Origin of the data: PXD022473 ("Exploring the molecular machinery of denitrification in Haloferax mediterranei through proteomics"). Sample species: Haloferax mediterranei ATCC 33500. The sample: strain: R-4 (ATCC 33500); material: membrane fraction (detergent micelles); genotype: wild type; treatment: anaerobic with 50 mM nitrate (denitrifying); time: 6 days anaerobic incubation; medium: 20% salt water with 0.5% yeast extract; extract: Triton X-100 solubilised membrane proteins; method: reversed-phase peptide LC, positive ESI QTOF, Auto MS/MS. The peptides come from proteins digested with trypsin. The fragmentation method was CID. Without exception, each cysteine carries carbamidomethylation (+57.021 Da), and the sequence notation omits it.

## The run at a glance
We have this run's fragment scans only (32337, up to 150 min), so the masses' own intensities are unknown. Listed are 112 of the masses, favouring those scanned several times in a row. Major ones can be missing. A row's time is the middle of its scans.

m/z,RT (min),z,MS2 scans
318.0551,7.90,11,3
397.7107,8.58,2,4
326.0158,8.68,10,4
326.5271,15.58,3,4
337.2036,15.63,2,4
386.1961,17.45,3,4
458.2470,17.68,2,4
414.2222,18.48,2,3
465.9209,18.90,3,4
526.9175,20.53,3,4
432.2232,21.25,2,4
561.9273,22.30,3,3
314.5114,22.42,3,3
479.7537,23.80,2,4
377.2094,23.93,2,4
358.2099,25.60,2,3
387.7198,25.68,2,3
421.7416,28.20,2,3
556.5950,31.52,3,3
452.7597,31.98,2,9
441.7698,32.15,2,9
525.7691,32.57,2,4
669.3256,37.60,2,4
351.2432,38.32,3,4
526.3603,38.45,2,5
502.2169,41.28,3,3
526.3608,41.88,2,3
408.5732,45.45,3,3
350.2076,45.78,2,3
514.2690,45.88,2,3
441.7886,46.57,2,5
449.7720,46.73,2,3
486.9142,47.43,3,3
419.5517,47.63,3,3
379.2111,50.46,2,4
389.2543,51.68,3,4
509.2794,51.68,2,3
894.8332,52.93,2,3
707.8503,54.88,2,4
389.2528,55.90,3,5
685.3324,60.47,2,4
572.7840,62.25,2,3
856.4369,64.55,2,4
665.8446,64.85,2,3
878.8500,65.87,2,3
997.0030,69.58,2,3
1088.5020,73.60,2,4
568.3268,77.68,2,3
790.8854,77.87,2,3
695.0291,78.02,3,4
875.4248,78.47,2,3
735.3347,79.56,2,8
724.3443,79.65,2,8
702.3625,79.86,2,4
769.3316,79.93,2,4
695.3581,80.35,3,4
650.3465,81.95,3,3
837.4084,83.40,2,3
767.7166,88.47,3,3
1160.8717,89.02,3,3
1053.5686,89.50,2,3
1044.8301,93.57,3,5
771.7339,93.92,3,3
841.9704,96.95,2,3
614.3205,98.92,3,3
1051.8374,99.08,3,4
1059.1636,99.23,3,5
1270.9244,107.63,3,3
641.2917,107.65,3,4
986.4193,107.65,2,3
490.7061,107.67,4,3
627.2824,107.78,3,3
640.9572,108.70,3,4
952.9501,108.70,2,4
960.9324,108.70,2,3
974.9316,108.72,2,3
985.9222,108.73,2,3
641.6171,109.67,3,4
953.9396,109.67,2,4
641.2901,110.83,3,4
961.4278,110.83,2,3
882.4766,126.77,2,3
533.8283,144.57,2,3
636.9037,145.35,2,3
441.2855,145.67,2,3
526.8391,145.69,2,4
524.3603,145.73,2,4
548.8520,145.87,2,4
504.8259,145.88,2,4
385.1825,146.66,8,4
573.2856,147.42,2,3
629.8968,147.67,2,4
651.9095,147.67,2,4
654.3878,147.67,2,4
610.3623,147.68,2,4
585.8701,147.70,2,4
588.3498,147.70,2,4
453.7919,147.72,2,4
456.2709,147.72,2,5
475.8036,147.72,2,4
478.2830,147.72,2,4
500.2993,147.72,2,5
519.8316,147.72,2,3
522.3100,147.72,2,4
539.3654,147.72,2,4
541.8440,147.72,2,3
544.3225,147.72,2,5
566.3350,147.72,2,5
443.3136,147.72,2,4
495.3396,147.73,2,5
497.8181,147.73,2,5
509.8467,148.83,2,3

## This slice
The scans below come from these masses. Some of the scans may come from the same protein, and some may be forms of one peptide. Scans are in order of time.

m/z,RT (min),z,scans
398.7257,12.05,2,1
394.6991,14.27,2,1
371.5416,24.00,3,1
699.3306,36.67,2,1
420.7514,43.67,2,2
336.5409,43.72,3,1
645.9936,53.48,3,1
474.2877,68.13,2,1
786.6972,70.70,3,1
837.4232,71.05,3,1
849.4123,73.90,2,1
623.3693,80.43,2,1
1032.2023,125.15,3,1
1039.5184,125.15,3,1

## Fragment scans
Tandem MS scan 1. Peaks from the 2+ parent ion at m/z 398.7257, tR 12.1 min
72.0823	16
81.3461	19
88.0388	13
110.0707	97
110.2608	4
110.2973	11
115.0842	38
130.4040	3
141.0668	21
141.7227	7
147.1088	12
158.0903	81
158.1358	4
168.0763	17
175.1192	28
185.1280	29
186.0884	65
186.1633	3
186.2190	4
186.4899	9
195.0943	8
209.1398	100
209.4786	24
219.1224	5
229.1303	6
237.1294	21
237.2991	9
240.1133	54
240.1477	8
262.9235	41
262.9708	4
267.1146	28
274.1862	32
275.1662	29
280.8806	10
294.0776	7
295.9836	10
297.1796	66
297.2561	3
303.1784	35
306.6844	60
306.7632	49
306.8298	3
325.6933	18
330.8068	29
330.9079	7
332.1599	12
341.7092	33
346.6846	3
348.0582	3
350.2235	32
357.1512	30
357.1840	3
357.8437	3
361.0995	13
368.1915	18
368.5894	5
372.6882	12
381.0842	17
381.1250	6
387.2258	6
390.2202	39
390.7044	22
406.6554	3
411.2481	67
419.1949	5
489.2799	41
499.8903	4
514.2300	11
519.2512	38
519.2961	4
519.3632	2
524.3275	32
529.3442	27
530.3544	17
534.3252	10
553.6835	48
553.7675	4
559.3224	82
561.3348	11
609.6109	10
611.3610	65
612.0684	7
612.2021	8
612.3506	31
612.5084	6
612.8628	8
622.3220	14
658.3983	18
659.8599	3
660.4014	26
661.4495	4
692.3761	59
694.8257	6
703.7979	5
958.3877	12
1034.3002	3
Marked peaks: 175.1192 y1 +R, 274.1862 y2 +V, 411.2481 y3 +H, 524.3275 y4 +I, 611.3610 y5 +S, 341.7092 y6^2 +A, 186.0884 b2 +NA, 622.3220 b6, 297.1796 y5-H2O^2, 168.0763 b2-H2O, 368.1915 b4-H2O, 158.0903 a2, 72.0823 imm. V, 110.0707 imm. H
Call: NASIHVR, very high, 99%
Source protein: Oxidoreductase (C439_04575, M0J4G9)

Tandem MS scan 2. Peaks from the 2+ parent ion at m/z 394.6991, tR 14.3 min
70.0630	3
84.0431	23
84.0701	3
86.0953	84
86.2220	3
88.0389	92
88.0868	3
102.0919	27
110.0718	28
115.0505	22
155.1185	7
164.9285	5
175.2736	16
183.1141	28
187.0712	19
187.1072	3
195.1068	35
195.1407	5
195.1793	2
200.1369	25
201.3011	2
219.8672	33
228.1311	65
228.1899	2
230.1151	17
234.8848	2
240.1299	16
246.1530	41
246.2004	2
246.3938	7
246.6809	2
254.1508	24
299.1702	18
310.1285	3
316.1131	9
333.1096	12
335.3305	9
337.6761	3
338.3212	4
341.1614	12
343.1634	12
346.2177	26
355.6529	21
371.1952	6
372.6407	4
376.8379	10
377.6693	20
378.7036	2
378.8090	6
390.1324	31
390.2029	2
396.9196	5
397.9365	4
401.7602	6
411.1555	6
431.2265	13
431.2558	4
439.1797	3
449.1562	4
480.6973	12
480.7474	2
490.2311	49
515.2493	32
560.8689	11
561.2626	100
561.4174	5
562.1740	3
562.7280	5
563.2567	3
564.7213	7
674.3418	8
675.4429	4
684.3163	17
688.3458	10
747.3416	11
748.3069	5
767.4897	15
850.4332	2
Marked peaks: 246.1530 y2 +AR, 490.2311 y4 +DE, 561.2626 y5 +A, 674.3418 y6 +L, 337.6761 y6^2, 228.1311 b2 +NL, 299.1702 b3 +A, 200.1369 a2, 316.1131 internal-ADE, 84.0431 imm. E-H2O, 86.0953 imm. L/I, 88.0389 imm. D
Call: NLADEAR, high, 90%
Source protein: Oxidoreductase (C439_04575, M0J4G9)

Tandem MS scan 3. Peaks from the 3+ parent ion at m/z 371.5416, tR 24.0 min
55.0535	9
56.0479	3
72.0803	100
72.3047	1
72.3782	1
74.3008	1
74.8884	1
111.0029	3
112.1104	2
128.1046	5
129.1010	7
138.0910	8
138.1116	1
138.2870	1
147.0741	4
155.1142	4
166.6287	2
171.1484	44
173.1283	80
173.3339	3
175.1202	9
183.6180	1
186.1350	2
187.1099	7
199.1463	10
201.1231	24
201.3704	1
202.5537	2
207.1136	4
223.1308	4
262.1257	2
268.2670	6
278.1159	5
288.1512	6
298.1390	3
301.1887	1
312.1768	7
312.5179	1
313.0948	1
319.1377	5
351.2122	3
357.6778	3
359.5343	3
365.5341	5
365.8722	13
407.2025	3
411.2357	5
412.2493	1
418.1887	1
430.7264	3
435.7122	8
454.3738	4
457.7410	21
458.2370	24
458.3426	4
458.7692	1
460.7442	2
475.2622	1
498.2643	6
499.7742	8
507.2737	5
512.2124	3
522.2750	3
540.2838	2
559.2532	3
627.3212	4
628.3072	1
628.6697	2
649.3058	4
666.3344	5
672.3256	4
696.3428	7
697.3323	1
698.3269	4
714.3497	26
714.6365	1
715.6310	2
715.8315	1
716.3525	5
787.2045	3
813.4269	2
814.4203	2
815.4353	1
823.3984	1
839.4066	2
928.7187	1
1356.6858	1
Marked peaks: 175.1202 y1 +R, 312.1768 y2 +H, 540.2838 y4 +EV, 627.3212 y5 +S, 714.3497 y6 +S, 357.6778 y6^2, 813.4269 y7 +V, 457.7410 y8^2 +T, 507.2737 y9^2 +V, 199.1463 b2 +VV, 522.2750 y4-H2O, 696.3428 y6-H2O, 697.3323 y6-NH3, 498.2643 y9-H2O^2, 460.7442 b9-H2O^2, 171.1484 a2, 365.5341 p-H2O^3, 173.1283 internal-VT-CO, 187.1099 internal-VS, 201.1231 internal-VT, 72.0803 imm. V
Call: VVTVSSEVHR, very high, 99%
Source protein: Oxidoreductase (C439_04575, M0J4G9)

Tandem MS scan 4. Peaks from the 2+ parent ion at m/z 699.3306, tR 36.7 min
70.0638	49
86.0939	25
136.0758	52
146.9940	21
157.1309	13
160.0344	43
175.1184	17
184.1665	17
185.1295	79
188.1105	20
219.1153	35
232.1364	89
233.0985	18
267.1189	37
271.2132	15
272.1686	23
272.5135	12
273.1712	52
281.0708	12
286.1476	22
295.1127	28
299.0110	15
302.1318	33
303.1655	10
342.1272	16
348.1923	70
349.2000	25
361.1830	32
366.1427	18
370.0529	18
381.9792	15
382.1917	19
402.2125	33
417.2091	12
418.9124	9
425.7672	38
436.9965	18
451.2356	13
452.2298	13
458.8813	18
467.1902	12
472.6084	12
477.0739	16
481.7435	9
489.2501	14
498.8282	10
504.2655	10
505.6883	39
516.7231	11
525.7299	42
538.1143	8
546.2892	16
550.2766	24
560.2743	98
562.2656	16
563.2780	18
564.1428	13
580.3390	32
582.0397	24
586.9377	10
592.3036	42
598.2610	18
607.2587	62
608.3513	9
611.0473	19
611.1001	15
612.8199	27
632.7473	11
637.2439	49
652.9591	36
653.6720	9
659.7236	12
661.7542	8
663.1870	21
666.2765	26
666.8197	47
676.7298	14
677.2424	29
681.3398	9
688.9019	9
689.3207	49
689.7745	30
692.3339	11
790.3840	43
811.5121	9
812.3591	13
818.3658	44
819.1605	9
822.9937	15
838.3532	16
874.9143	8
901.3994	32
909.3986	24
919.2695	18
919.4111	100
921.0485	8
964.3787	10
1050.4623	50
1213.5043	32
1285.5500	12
Marked peaks: 175.1184 y1 +R, 232.1364 y2 +G, 361.1830 y3 +E, 489.2501 y4 +Q, 560.2743 y5 +A, 689.3207 y6 +E, 818.3658 y7 +E, 919.4111 y8 +T, 1050.4623 y9 +M, 525.7299 y9^2, 1213.5043 y10 +Y, 607.2587 y10^2, 185.1295 b2 +LA, 348.1923 b3 +Y, 838.3532 b7, 909.3986 b8 +A, 901.3994 y8-H2O, 516.7231 y9-H2O^2, 598.2610 y10-H2O^2, 562.2656 b5-H2O, 157.1309 a2, 86.0939 imm. L/I, 136.0758 imm. Y
Call: LAYMTEEAQEGR, high, 90%
Source protein: 1,4-dihydroxy-2-naphthoyl-CoA synthase (menB, I3R4S7)

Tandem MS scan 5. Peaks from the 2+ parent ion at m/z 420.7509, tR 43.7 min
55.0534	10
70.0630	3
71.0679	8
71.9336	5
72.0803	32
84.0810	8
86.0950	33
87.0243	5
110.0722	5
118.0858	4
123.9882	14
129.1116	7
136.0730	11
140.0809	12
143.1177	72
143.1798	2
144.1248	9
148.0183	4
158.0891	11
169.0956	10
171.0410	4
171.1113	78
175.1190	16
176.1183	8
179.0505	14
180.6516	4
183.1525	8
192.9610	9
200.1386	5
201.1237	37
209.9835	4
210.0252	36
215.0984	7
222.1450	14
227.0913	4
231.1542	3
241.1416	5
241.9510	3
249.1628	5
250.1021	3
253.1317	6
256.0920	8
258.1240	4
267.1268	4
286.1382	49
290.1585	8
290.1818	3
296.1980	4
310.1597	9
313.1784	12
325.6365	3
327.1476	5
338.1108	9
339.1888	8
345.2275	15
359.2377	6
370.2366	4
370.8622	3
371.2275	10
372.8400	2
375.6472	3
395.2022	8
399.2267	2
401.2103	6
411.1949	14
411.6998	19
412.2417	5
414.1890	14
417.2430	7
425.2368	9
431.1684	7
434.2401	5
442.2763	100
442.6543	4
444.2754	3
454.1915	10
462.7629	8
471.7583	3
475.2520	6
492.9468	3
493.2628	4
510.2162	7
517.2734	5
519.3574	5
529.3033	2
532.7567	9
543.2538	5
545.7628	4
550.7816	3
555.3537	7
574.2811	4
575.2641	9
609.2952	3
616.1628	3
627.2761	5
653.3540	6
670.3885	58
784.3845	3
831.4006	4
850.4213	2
Marked peaks: 175.1190 y1 +R, 345.2275 y3 +AV, 442.2763 y4 +P, 555.3537 y5 +I, 670.3885 y6 +D, 171.1113 b2 +AV, 286.1382 b3 +D, 399.2267 b4 +I, 653.3540 y6-NH3, 143.1177 a2, 371.2275 a4, 412.2417 p-NH3^2, 169.0956 internal-PA, 425.2368 internal-VDIP, 70.0630 imm. P, 72.0803 imm. V, 86.0950 imm. L/I, 129.1116 imm. R
Call: AVDIPAVR, very high, 98%
Source protein: 1,4-dihydroxy-2-naphthoyl-CoA synthase (menB, I3R4S7)

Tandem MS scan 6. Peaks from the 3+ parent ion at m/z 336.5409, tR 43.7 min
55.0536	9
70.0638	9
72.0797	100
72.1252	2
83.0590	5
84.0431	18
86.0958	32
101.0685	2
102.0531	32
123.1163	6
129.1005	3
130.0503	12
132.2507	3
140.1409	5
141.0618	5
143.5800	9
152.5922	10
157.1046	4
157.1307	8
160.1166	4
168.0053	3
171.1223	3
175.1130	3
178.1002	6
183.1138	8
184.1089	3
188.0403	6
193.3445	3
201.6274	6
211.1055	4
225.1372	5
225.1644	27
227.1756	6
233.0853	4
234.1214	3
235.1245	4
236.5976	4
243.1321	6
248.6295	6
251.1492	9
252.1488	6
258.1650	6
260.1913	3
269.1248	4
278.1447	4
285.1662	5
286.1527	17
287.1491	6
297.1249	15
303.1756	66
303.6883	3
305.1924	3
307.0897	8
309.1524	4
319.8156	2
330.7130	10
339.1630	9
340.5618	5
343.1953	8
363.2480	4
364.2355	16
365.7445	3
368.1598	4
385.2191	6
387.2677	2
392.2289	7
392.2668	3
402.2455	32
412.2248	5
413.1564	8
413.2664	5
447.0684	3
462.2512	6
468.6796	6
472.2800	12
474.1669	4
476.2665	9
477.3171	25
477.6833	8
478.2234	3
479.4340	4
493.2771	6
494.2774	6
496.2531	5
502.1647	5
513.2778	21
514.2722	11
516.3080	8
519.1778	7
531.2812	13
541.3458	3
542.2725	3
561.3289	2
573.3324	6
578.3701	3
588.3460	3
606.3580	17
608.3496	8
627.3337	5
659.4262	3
Marked peaks: 303.1756 y2 +QR, 402.2455 y3 +V, 201.6274 y3^2, 531.2812 y4 +E, 251.1492 b2 +LH, 364.2355 b3 +I, 477.3171 b4 +L, 606.3580 b5 +E, 303.6883 b5^2, 285.1662 y2-H2O, 286.1527 y2-NH3, 143.5800 y2-NH3^2, 385.2191 y3-NH3, 513.2778 y4-H2O, 514.2722 y4-NH3, 627.3337 y5-NH3, 588.3460 b5-H2O, 227.1756 internal-IL, 243.1321 internal-LE, 493.2771 internal-HILE, 72.0797 imm. V, 84.0431 imm. E-H2O, 86.0958 imm. L/I, 102.0531 imm. E
Call: LHILEVQR, high, 90%
Source protein: 1,4-dihydroxy-2-naphthoyl-CoA synthase (menB, I3R4S7)

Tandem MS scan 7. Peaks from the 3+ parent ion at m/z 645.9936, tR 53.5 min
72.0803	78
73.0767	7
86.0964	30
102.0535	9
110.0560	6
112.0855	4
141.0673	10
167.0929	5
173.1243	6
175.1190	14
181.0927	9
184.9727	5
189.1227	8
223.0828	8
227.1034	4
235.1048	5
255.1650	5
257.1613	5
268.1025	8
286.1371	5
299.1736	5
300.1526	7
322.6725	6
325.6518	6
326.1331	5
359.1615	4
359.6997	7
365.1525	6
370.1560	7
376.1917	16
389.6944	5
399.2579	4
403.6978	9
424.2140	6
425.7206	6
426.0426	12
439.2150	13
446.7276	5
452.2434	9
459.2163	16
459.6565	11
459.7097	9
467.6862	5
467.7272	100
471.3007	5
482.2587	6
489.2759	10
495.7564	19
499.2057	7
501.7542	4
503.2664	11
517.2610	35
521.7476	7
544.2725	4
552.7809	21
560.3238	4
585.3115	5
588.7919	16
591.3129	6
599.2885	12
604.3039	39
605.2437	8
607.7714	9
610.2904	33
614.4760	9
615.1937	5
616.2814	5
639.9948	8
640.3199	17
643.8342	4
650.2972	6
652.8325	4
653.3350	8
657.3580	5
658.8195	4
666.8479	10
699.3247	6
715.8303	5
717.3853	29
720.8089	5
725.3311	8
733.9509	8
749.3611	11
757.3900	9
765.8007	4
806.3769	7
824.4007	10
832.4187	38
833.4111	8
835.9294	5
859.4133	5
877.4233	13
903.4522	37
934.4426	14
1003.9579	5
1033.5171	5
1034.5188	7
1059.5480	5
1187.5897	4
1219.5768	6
Marked peaks: 175.1190 y1 +R, 376.1917 y3 +SN, 489.2759 y4 +L, 604.3039 y5 +D, 717.3853 y6 +I, 832.4187 y7 +D, 903.4522 y8 +A, 1059.5480 y10 +GV, 1187.5897 y12 +GA, 643.8342 y13^2 +V, 268.1025 b2 +[+43.0058]-SH, 650.2972 b5 +RPE, 325.6518 b5^2, 749.3611 b6 +V, 806.3769 b7 +G, 403.6978 b7^2, 877.4233 b8 +A, 439.2150 b8^2, 934.4426 b9 +G, 467.7272 b9^2, 1033.5171 b10 +V, 517.2610 b10^2, 552.7809 b11^2 +A, 1219.5768 b12 +D, 610.2904 b12^2, 824.4007 b16^2, 359.1615 y3-NH3, 859.4133 b8-H2O, 459.2163 b9-NH3^2, 544.2725 b11-NH3^2, 715.8303 b14-NH3^2, 639.9948 p-H2O^3, 640.3199 p-NH3^3, 227.1034 internal-PE, 286.1371 internal-EVG, 300.1526 internal-ADI, 72.0803 imm. V, 86.0964 imm. L/I, 102.0535 imm. E, 112.0855 imm. R-NH3
Call: [+43.0058]-SHRPEVGAGVADIDLSNR, moderate, 75%
Source protein: Oxidoreductase (C439_04575, M0J4G9), if the peptide is right

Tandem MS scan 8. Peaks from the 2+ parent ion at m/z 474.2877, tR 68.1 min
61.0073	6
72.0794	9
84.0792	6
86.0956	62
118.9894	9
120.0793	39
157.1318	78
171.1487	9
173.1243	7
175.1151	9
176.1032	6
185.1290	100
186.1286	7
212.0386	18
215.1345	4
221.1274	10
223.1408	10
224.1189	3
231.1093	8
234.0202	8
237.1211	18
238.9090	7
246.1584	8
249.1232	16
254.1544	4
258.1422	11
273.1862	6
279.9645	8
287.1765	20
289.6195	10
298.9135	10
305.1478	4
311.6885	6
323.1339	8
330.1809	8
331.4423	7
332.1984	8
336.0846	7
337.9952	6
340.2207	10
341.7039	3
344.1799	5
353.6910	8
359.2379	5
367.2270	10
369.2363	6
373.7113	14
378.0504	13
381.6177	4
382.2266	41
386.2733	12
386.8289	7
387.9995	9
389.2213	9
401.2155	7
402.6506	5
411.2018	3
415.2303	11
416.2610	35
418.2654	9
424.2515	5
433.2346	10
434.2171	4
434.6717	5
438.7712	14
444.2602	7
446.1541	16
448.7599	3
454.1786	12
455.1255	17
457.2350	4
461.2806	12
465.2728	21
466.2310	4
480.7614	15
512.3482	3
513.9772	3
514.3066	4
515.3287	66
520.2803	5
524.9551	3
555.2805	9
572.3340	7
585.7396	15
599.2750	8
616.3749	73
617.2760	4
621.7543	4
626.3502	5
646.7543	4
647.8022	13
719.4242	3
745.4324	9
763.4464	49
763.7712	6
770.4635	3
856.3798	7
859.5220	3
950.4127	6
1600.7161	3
Marked peaks: 246.1584 y2 +AR, 359.2379 y3 +L, 416.2610 y4 +G, 515.3287 y5 +V, 616.3749 y6 +T, 763.4464 y7 +F, 382.2266 y7^2, 438.7712 y8^2 +L, 185.1290 b2 +AL, 332.1984 b3 +F, 745.4324 y7-H2O, 373.7113 y7-NH3^2, 415.2303 b4-H2O, 514.3066 b5-H2O, 157.1318 a2, 465.2728 p-H2O^2, 221.1274 internal-FT-CO, 249.1232 internal-FT, 72.0794 imm. V, 86.0956 imm. L/I, 120.0793 imm. F
Call: ALFTVGLAR, very high, 99%
Source protein: Oxidoreductase (C439_04575, M0J4G9)

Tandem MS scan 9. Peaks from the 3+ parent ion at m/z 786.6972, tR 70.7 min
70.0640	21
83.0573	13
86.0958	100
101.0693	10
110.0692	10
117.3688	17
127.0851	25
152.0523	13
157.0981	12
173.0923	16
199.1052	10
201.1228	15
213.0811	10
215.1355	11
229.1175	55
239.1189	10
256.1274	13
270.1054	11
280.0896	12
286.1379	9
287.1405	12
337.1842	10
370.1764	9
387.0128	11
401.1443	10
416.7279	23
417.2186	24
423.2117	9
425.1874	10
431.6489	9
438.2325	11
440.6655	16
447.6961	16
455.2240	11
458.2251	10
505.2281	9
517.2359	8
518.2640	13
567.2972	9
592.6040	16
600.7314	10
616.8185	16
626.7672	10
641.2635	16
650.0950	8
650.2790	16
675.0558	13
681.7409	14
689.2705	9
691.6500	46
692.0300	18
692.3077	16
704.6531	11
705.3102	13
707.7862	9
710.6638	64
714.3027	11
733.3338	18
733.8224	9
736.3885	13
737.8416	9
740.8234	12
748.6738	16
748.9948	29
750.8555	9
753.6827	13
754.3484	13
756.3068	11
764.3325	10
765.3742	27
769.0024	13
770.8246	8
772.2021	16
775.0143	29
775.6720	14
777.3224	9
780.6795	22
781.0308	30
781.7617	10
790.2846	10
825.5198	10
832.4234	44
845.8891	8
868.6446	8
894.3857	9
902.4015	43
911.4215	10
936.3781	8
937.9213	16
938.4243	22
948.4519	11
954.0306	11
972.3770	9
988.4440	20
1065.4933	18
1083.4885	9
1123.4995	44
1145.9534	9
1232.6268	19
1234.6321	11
Marked peaks: 832.4234 y7, 1232.6268 y11, 616.8185 y11^2, 765.3742 y13^2 +CH, 902.4015 y15^2 +NC, 937.9213 y16^2 +A, 988.4440 y17^2 +T, 691.6500 y18^3 +P, 1065.4933 y19^2 +G, 748.9948 y20^3 +D, 229.1175 b2 +LD, 286.1379 b3 +G, 714.3027 b13^2, 1083.4885 b20-H2O^2, 201.1228 a2, 780.6795 p-H2O^3, 781.0308 p-NH3^3, 256.1274 internal-GPT, 270.1054 internal-DGP, 70.0640 imm. P, 86.0958 imm. L/I, 110.0692 imm. H, 938.4243 y16^2 M+1
Call: LDGPTANCCHPGFVPSSSLWR, high, 90%
Source protein: Oxidoreductase (C439_04575, M0J4G9)

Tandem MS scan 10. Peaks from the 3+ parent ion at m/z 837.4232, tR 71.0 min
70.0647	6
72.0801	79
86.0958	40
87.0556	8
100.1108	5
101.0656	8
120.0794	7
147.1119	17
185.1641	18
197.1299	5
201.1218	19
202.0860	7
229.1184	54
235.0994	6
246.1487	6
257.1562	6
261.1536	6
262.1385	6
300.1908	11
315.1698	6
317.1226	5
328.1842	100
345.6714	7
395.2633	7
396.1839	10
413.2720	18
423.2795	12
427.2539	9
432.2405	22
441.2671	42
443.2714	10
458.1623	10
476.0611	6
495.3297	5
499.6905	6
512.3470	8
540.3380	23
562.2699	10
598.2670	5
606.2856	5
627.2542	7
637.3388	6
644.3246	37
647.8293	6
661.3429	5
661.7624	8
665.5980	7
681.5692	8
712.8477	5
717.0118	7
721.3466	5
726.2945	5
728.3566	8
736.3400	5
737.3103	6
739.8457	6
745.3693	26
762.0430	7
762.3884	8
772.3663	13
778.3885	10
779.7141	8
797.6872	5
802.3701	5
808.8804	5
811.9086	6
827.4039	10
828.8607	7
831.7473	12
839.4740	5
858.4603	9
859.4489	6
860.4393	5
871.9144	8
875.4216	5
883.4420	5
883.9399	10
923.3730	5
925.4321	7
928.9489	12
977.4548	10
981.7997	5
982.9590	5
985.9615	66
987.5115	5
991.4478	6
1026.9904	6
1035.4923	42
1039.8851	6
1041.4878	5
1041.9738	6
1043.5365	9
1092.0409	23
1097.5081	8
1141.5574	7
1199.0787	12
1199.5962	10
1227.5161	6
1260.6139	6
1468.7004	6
Marked peaks: 147.1119 y1 +K, 432.2405 y4 +GVE, 644.3246 y6 +PD, 745.3693 y7 +T, 858.4603 y8 +L, 1043.5365 y10 +GQ, 772.3663 y14^2, 871.9144 y17^2 +AGA, 928.9489 y18^2 +N, 985.9615 y19^2 +N, 1035.4923 y20^2 +V, 1092.0409 y21^2 +L, 1141.5574 y22^2 +V, 1199.0787 y23^2 +D, 229.1184 b2 +LD, 328.1842 b3 +V, 441.2671 b4 +L, 540.3380 b5 +V, 839.4740 b8 +NNA, 883.4420 b17^2, 728.3566 y7-NH3, 827.4039 y16-H2O^2, 977.4548 y19-NH3^2, 1026.9904 y20-NH3^2, 201.1218 a2, 300.1908 a3, 413.2720 a4, 831.7473 p-NH3^3, 427.2539 internal-DVLV, 70.0647 imm. P, 72.0801 imm. V, 86.0958 imm. L/I, 87.0556 imm. N, 120.0794 imm. F, 883.9399 b17^2 M+1
Call: LDVLVNNAGAHFSEGQLTPDGVEK, very high, 99%
Source protein: Oxidoreductase (C439_04575, M0J4G9)

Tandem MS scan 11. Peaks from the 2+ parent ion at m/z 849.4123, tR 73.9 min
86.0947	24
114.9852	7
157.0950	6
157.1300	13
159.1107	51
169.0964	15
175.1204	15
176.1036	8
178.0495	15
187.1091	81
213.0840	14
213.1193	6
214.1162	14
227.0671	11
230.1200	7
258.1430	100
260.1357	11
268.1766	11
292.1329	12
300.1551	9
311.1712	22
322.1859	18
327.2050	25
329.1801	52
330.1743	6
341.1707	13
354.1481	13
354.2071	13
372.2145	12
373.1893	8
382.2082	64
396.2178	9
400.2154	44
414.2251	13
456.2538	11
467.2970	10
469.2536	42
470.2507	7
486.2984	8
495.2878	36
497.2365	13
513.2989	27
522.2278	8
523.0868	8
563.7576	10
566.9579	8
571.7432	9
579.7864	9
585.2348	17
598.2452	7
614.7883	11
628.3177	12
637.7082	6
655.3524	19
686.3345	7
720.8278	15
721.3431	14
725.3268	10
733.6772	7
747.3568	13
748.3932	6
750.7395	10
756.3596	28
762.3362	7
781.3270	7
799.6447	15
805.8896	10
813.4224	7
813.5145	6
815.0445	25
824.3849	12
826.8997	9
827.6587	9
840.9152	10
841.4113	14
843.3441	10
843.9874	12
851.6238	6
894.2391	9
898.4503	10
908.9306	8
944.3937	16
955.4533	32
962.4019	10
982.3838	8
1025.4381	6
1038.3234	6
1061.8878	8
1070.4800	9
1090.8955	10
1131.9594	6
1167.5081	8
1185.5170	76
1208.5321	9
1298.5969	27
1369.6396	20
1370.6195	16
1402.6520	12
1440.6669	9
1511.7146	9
Marked peaks: 175.1204 y1 +R, 322.1859 y2 +F, 469.2536 y3 +F, 655.3524 y5 +SV, 841.4113 y7 +GE, 898.4503 y8 +G, 955.4533 y9 +G, 1070.4800 y10 +D, 1185.5170 y11 +D, 1298.5969 y12 +I, 1369.6396 y13 +A, 1440.6669 y14 +A, 720.8278 y14^2, 1511.7146 y15 +A, 756.3596 y15^2, 805.8896 y16^2 +V, 187.1091 b2 +SV, 258.1430 b3 +A, 329.1801 b4 +A, 400.2154 b5 +A, 513.2989 b6 +I, 628.3177 b7 +D, 824.3849 y7-NH3, 1167.5081 y11-H2O, 747.3568 y15-H2O^2, 169.0964 b2-H2O, 311.1712 b4-H2O, 382.2082 b5-H2O, 495.2878 b6-H2O, 1025.4381 b12-H2O, 159.1107 a2, 214.1162 internal-AAA, 300.1551 internal-AID, 86.0947 imm. L/I
Call: SVAAAIDDGGGESVFFR, very high, 99%
Source protein: Oxidoreductase (C439_04575, M0J4G9)

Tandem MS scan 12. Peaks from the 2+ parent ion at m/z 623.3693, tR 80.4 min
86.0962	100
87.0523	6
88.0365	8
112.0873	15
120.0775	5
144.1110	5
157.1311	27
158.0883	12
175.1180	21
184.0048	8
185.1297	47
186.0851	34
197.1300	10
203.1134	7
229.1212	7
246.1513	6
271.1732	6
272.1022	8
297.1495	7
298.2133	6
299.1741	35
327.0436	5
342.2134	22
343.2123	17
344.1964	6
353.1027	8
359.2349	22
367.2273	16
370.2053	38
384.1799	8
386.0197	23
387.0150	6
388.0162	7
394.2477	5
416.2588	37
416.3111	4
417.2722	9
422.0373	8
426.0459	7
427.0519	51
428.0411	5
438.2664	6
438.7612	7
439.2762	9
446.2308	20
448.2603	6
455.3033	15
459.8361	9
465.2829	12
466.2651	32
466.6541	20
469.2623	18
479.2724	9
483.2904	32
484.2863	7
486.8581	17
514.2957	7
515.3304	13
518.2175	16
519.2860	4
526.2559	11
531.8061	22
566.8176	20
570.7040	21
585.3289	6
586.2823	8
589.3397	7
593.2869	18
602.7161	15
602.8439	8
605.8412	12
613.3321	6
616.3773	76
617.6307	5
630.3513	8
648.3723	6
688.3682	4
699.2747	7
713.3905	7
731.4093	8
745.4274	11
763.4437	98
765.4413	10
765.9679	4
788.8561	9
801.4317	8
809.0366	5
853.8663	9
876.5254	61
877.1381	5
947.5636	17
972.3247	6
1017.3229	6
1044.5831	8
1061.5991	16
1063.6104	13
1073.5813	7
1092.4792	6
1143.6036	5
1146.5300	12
Against scan 8, the neutral mass is about 298.16 Da heavier. Recurring here: that scan's y2, y3, y4, y5, y6, y7 and y8^2. Moved by the same mass: scan 8's b2 to 483.2904 (b5 here), b3 to 630.3513 (b6 here).
Marked peaks: 175.1180 y1 +R, 246.1513 y2 +A, 359.2349 y3 +L, 416.2588 y4 +G, 515.3304 y5 +V, 616.3773 y6 +T, 763.4437 y7 +F, 876.5254 y8 +L, 438.7612 y8^2, 947.5636 y9 +A, 1061.5991 y10 +N, 566.8176 y11^2 +A, 185.1297 b2 +LA, 299.1741 b3 +N, 370.2053 b4 +A, 483.2904 b5 +L, 630.3513 b6 +F, 731.4093 b7 +T, 342.2134 y3-NH3, 745.4274 y7-H2O, 1044.5831 y10-NH3, 465.2829 b5-H2O, 466.2651 b5-NH3, 613.3321 b6-NH3, 713.3905 b7-H2O, 157.1311 a2, 271.1732 a3, 186.0851 internal-AN, 86.0962 imm. L/I, 112.0873 imm. R-NH3, 120.0775 imm. F
Call: LANALFTVGLAR, very high, 99%
Source protein: Oxidoreductase (C439_04575, M0J4G9)

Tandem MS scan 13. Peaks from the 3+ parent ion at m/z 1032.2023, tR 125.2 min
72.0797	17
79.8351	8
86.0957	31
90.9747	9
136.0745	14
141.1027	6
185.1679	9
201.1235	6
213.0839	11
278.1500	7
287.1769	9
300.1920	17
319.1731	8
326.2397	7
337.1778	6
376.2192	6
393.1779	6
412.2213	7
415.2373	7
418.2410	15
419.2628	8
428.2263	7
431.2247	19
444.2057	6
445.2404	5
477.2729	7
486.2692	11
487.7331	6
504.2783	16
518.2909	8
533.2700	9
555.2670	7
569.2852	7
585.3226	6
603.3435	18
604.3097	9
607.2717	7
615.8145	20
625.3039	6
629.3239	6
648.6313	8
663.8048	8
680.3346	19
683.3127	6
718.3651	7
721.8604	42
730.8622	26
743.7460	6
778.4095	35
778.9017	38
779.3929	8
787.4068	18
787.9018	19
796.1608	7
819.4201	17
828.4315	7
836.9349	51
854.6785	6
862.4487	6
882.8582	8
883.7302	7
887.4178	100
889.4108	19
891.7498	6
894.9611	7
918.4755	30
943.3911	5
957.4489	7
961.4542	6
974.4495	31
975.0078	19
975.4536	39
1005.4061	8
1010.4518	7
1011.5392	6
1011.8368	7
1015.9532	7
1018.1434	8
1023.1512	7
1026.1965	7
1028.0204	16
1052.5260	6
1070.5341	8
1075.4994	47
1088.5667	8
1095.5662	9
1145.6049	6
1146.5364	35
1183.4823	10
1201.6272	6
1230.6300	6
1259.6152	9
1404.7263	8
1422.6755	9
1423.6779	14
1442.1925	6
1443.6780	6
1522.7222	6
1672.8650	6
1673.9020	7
Marked peaks: 319.1731 y3 +SGR, 418.2410 y4 +V, 533.2700 y5 +D, 604.3097 y6 +A, 887.4178 y9 +PDA, 444.2057 y9^2, 974.4495 y10 +S, 487.7331 y10^2, 1075.4994 y11 +T, 1146.5364 y12 +A, 1259.6152 y13 +L, 1422.6755 y14 +Y, 300.1920 b3 +LVS, 504.2783 b5 +GF, 603.3435 b6 +V, 718.3651 b7 +D, 819.4201 b8 +T, 1088.5667 b11 +PAT, 1230.6300 b13 +AA, 1672.8650 b17, 486.2692 b5-H2O, 1070.5341 b11-H2O, 185.1679 a2, 1026.1965 p-H2O^3, 376.2192 internal-LVY, 72.0797 imm. V, 86.0957 imm. L/I, 136.0745 imm. Y, 1423.6779 y14 M+1
Call: LVSGFVDTPATAAETLVYLATSPDAADVSGR, high, 90%
Source protein: Oxidoreductase (C439_04575, M0J4G9)

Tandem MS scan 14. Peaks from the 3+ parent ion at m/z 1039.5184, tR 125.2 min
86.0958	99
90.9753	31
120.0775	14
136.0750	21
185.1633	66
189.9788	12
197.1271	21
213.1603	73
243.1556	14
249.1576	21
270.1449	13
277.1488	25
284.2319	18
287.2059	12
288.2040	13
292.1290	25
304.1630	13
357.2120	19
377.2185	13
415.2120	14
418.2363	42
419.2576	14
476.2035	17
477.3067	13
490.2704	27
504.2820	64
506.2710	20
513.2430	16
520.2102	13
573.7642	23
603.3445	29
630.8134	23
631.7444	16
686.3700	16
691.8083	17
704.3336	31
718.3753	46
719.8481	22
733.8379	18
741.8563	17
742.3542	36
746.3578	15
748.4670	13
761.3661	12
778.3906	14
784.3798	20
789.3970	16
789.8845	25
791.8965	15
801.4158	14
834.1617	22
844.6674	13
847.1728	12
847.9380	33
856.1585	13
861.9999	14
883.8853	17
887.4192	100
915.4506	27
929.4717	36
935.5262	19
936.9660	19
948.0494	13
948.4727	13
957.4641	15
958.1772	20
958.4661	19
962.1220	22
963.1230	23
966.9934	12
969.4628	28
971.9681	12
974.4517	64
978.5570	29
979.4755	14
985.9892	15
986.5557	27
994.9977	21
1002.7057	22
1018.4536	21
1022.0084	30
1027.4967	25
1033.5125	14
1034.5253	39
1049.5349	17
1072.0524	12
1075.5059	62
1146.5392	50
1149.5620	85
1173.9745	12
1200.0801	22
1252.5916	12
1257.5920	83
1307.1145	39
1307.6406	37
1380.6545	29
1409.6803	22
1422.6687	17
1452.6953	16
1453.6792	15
Marked peaks: 418.2363 y4, 887.4192 y9, 974.4517 y10 +S, 1075.5059 y11 +T, 1146.5392 y12 +A, 573.7642 y12^2, 1422.6687 y14 +YL, 761.3661 y15^2 +V, 979.4755 y19^2, 1149.5620 y23^2, 1200.0801 y24^2 +T, 1257.5920 y25^2 +D, 1307.1145 y26^2 +V, 1380.6545 y27^2 +F, 1452.6953 y29^2 +SG, 213.1603 b2 +LV, 357.2120 b4 +SG, 504.2820 b5 +F, 603.3445 b6 +V, 718.3753 b7 +D, 801.4158 b8-H2O, 185.1633 a2, 1033.5125 p-H2O^3, 270.1449 internal-TPA, 292.1290 internal-SGF, 304.1630 internal-GFV, 86.0958 imm. L/I, 136.0750 imm. Y
Call: LVSGFVDTPATAAETLVYLATSPDAADVSGR plus a sodium ion in place of a proton (+21.982 Da), site not determined, low, 40%
Source protein: Oxidoreductase (C439_04575, M0J4G9), if the peptide is right

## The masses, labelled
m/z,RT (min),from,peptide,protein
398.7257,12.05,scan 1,NASIHVR,Oxidoreductase (M0J4G9)
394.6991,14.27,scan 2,NLADEAR,Oxidoreductase (M0J4G9)
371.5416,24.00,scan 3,VVTVSSEVHR,Oxidoreductase (M0J4G9)
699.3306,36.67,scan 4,LAYMTEEAQEGR,menB
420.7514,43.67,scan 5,AVDIPAVR,menB
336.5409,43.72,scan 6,LHILEVQR,menB
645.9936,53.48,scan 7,[+43.0058]-SHRPEVGAGVADIDLSNR (uncertain),"Oxidoreductase (M0J4G9), if the peptide is right"
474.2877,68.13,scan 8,ALFTVGLAR,Oxidoreductase (M0J4G9)
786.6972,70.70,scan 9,LDGPTANCCHPGFVPSSSLWR,Oxidoreductase (M0J4G9)
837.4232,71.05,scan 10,LDVLVNNAGAHFSEGQLTPDGVEK,Oxidoreductase (M0J4G9)
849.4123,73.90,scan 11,SVAAAIDDGGGESVFFR,Oxidoreductase (M0J4G9)
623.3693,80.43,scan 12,LANALFTVGLAR,Oxidoreductase (M0J4G9)
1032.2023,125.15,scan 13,LVSGFVDTPATAAETLVYLATSPDAADVSGR,Oxidoreductase (M0J4G9)
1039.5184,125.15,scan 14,"LVSGFVDTPATAAETLVYLATSPDAADVSGR plus a sodium ion in place of a proton (+21.982 Da), site not determined (only a guess)","Oxidoreductase (M0J4G9), if the peptide is right"

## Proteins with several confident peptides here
- Scans 1, 2, 3, 8, 9, 10, 11, 12 and 13: 9 peptides of Oxidoreductase (C439_04575, M0J4G9). These scans cover residues 85-101, 112-118, 124-147, 173-182, 207-218, 220-247 and 260-290 of its 327 residues. Scans 7 and 14 may belong here too.
- Scans 4, 5 and 6: 3 peptides of 1,4-dihydroxy-2-naphthoyl-CoA synthase (menB, I3R4S7). These scans cover residues 28-35, 125-132 and 276-287 of its 305 residues.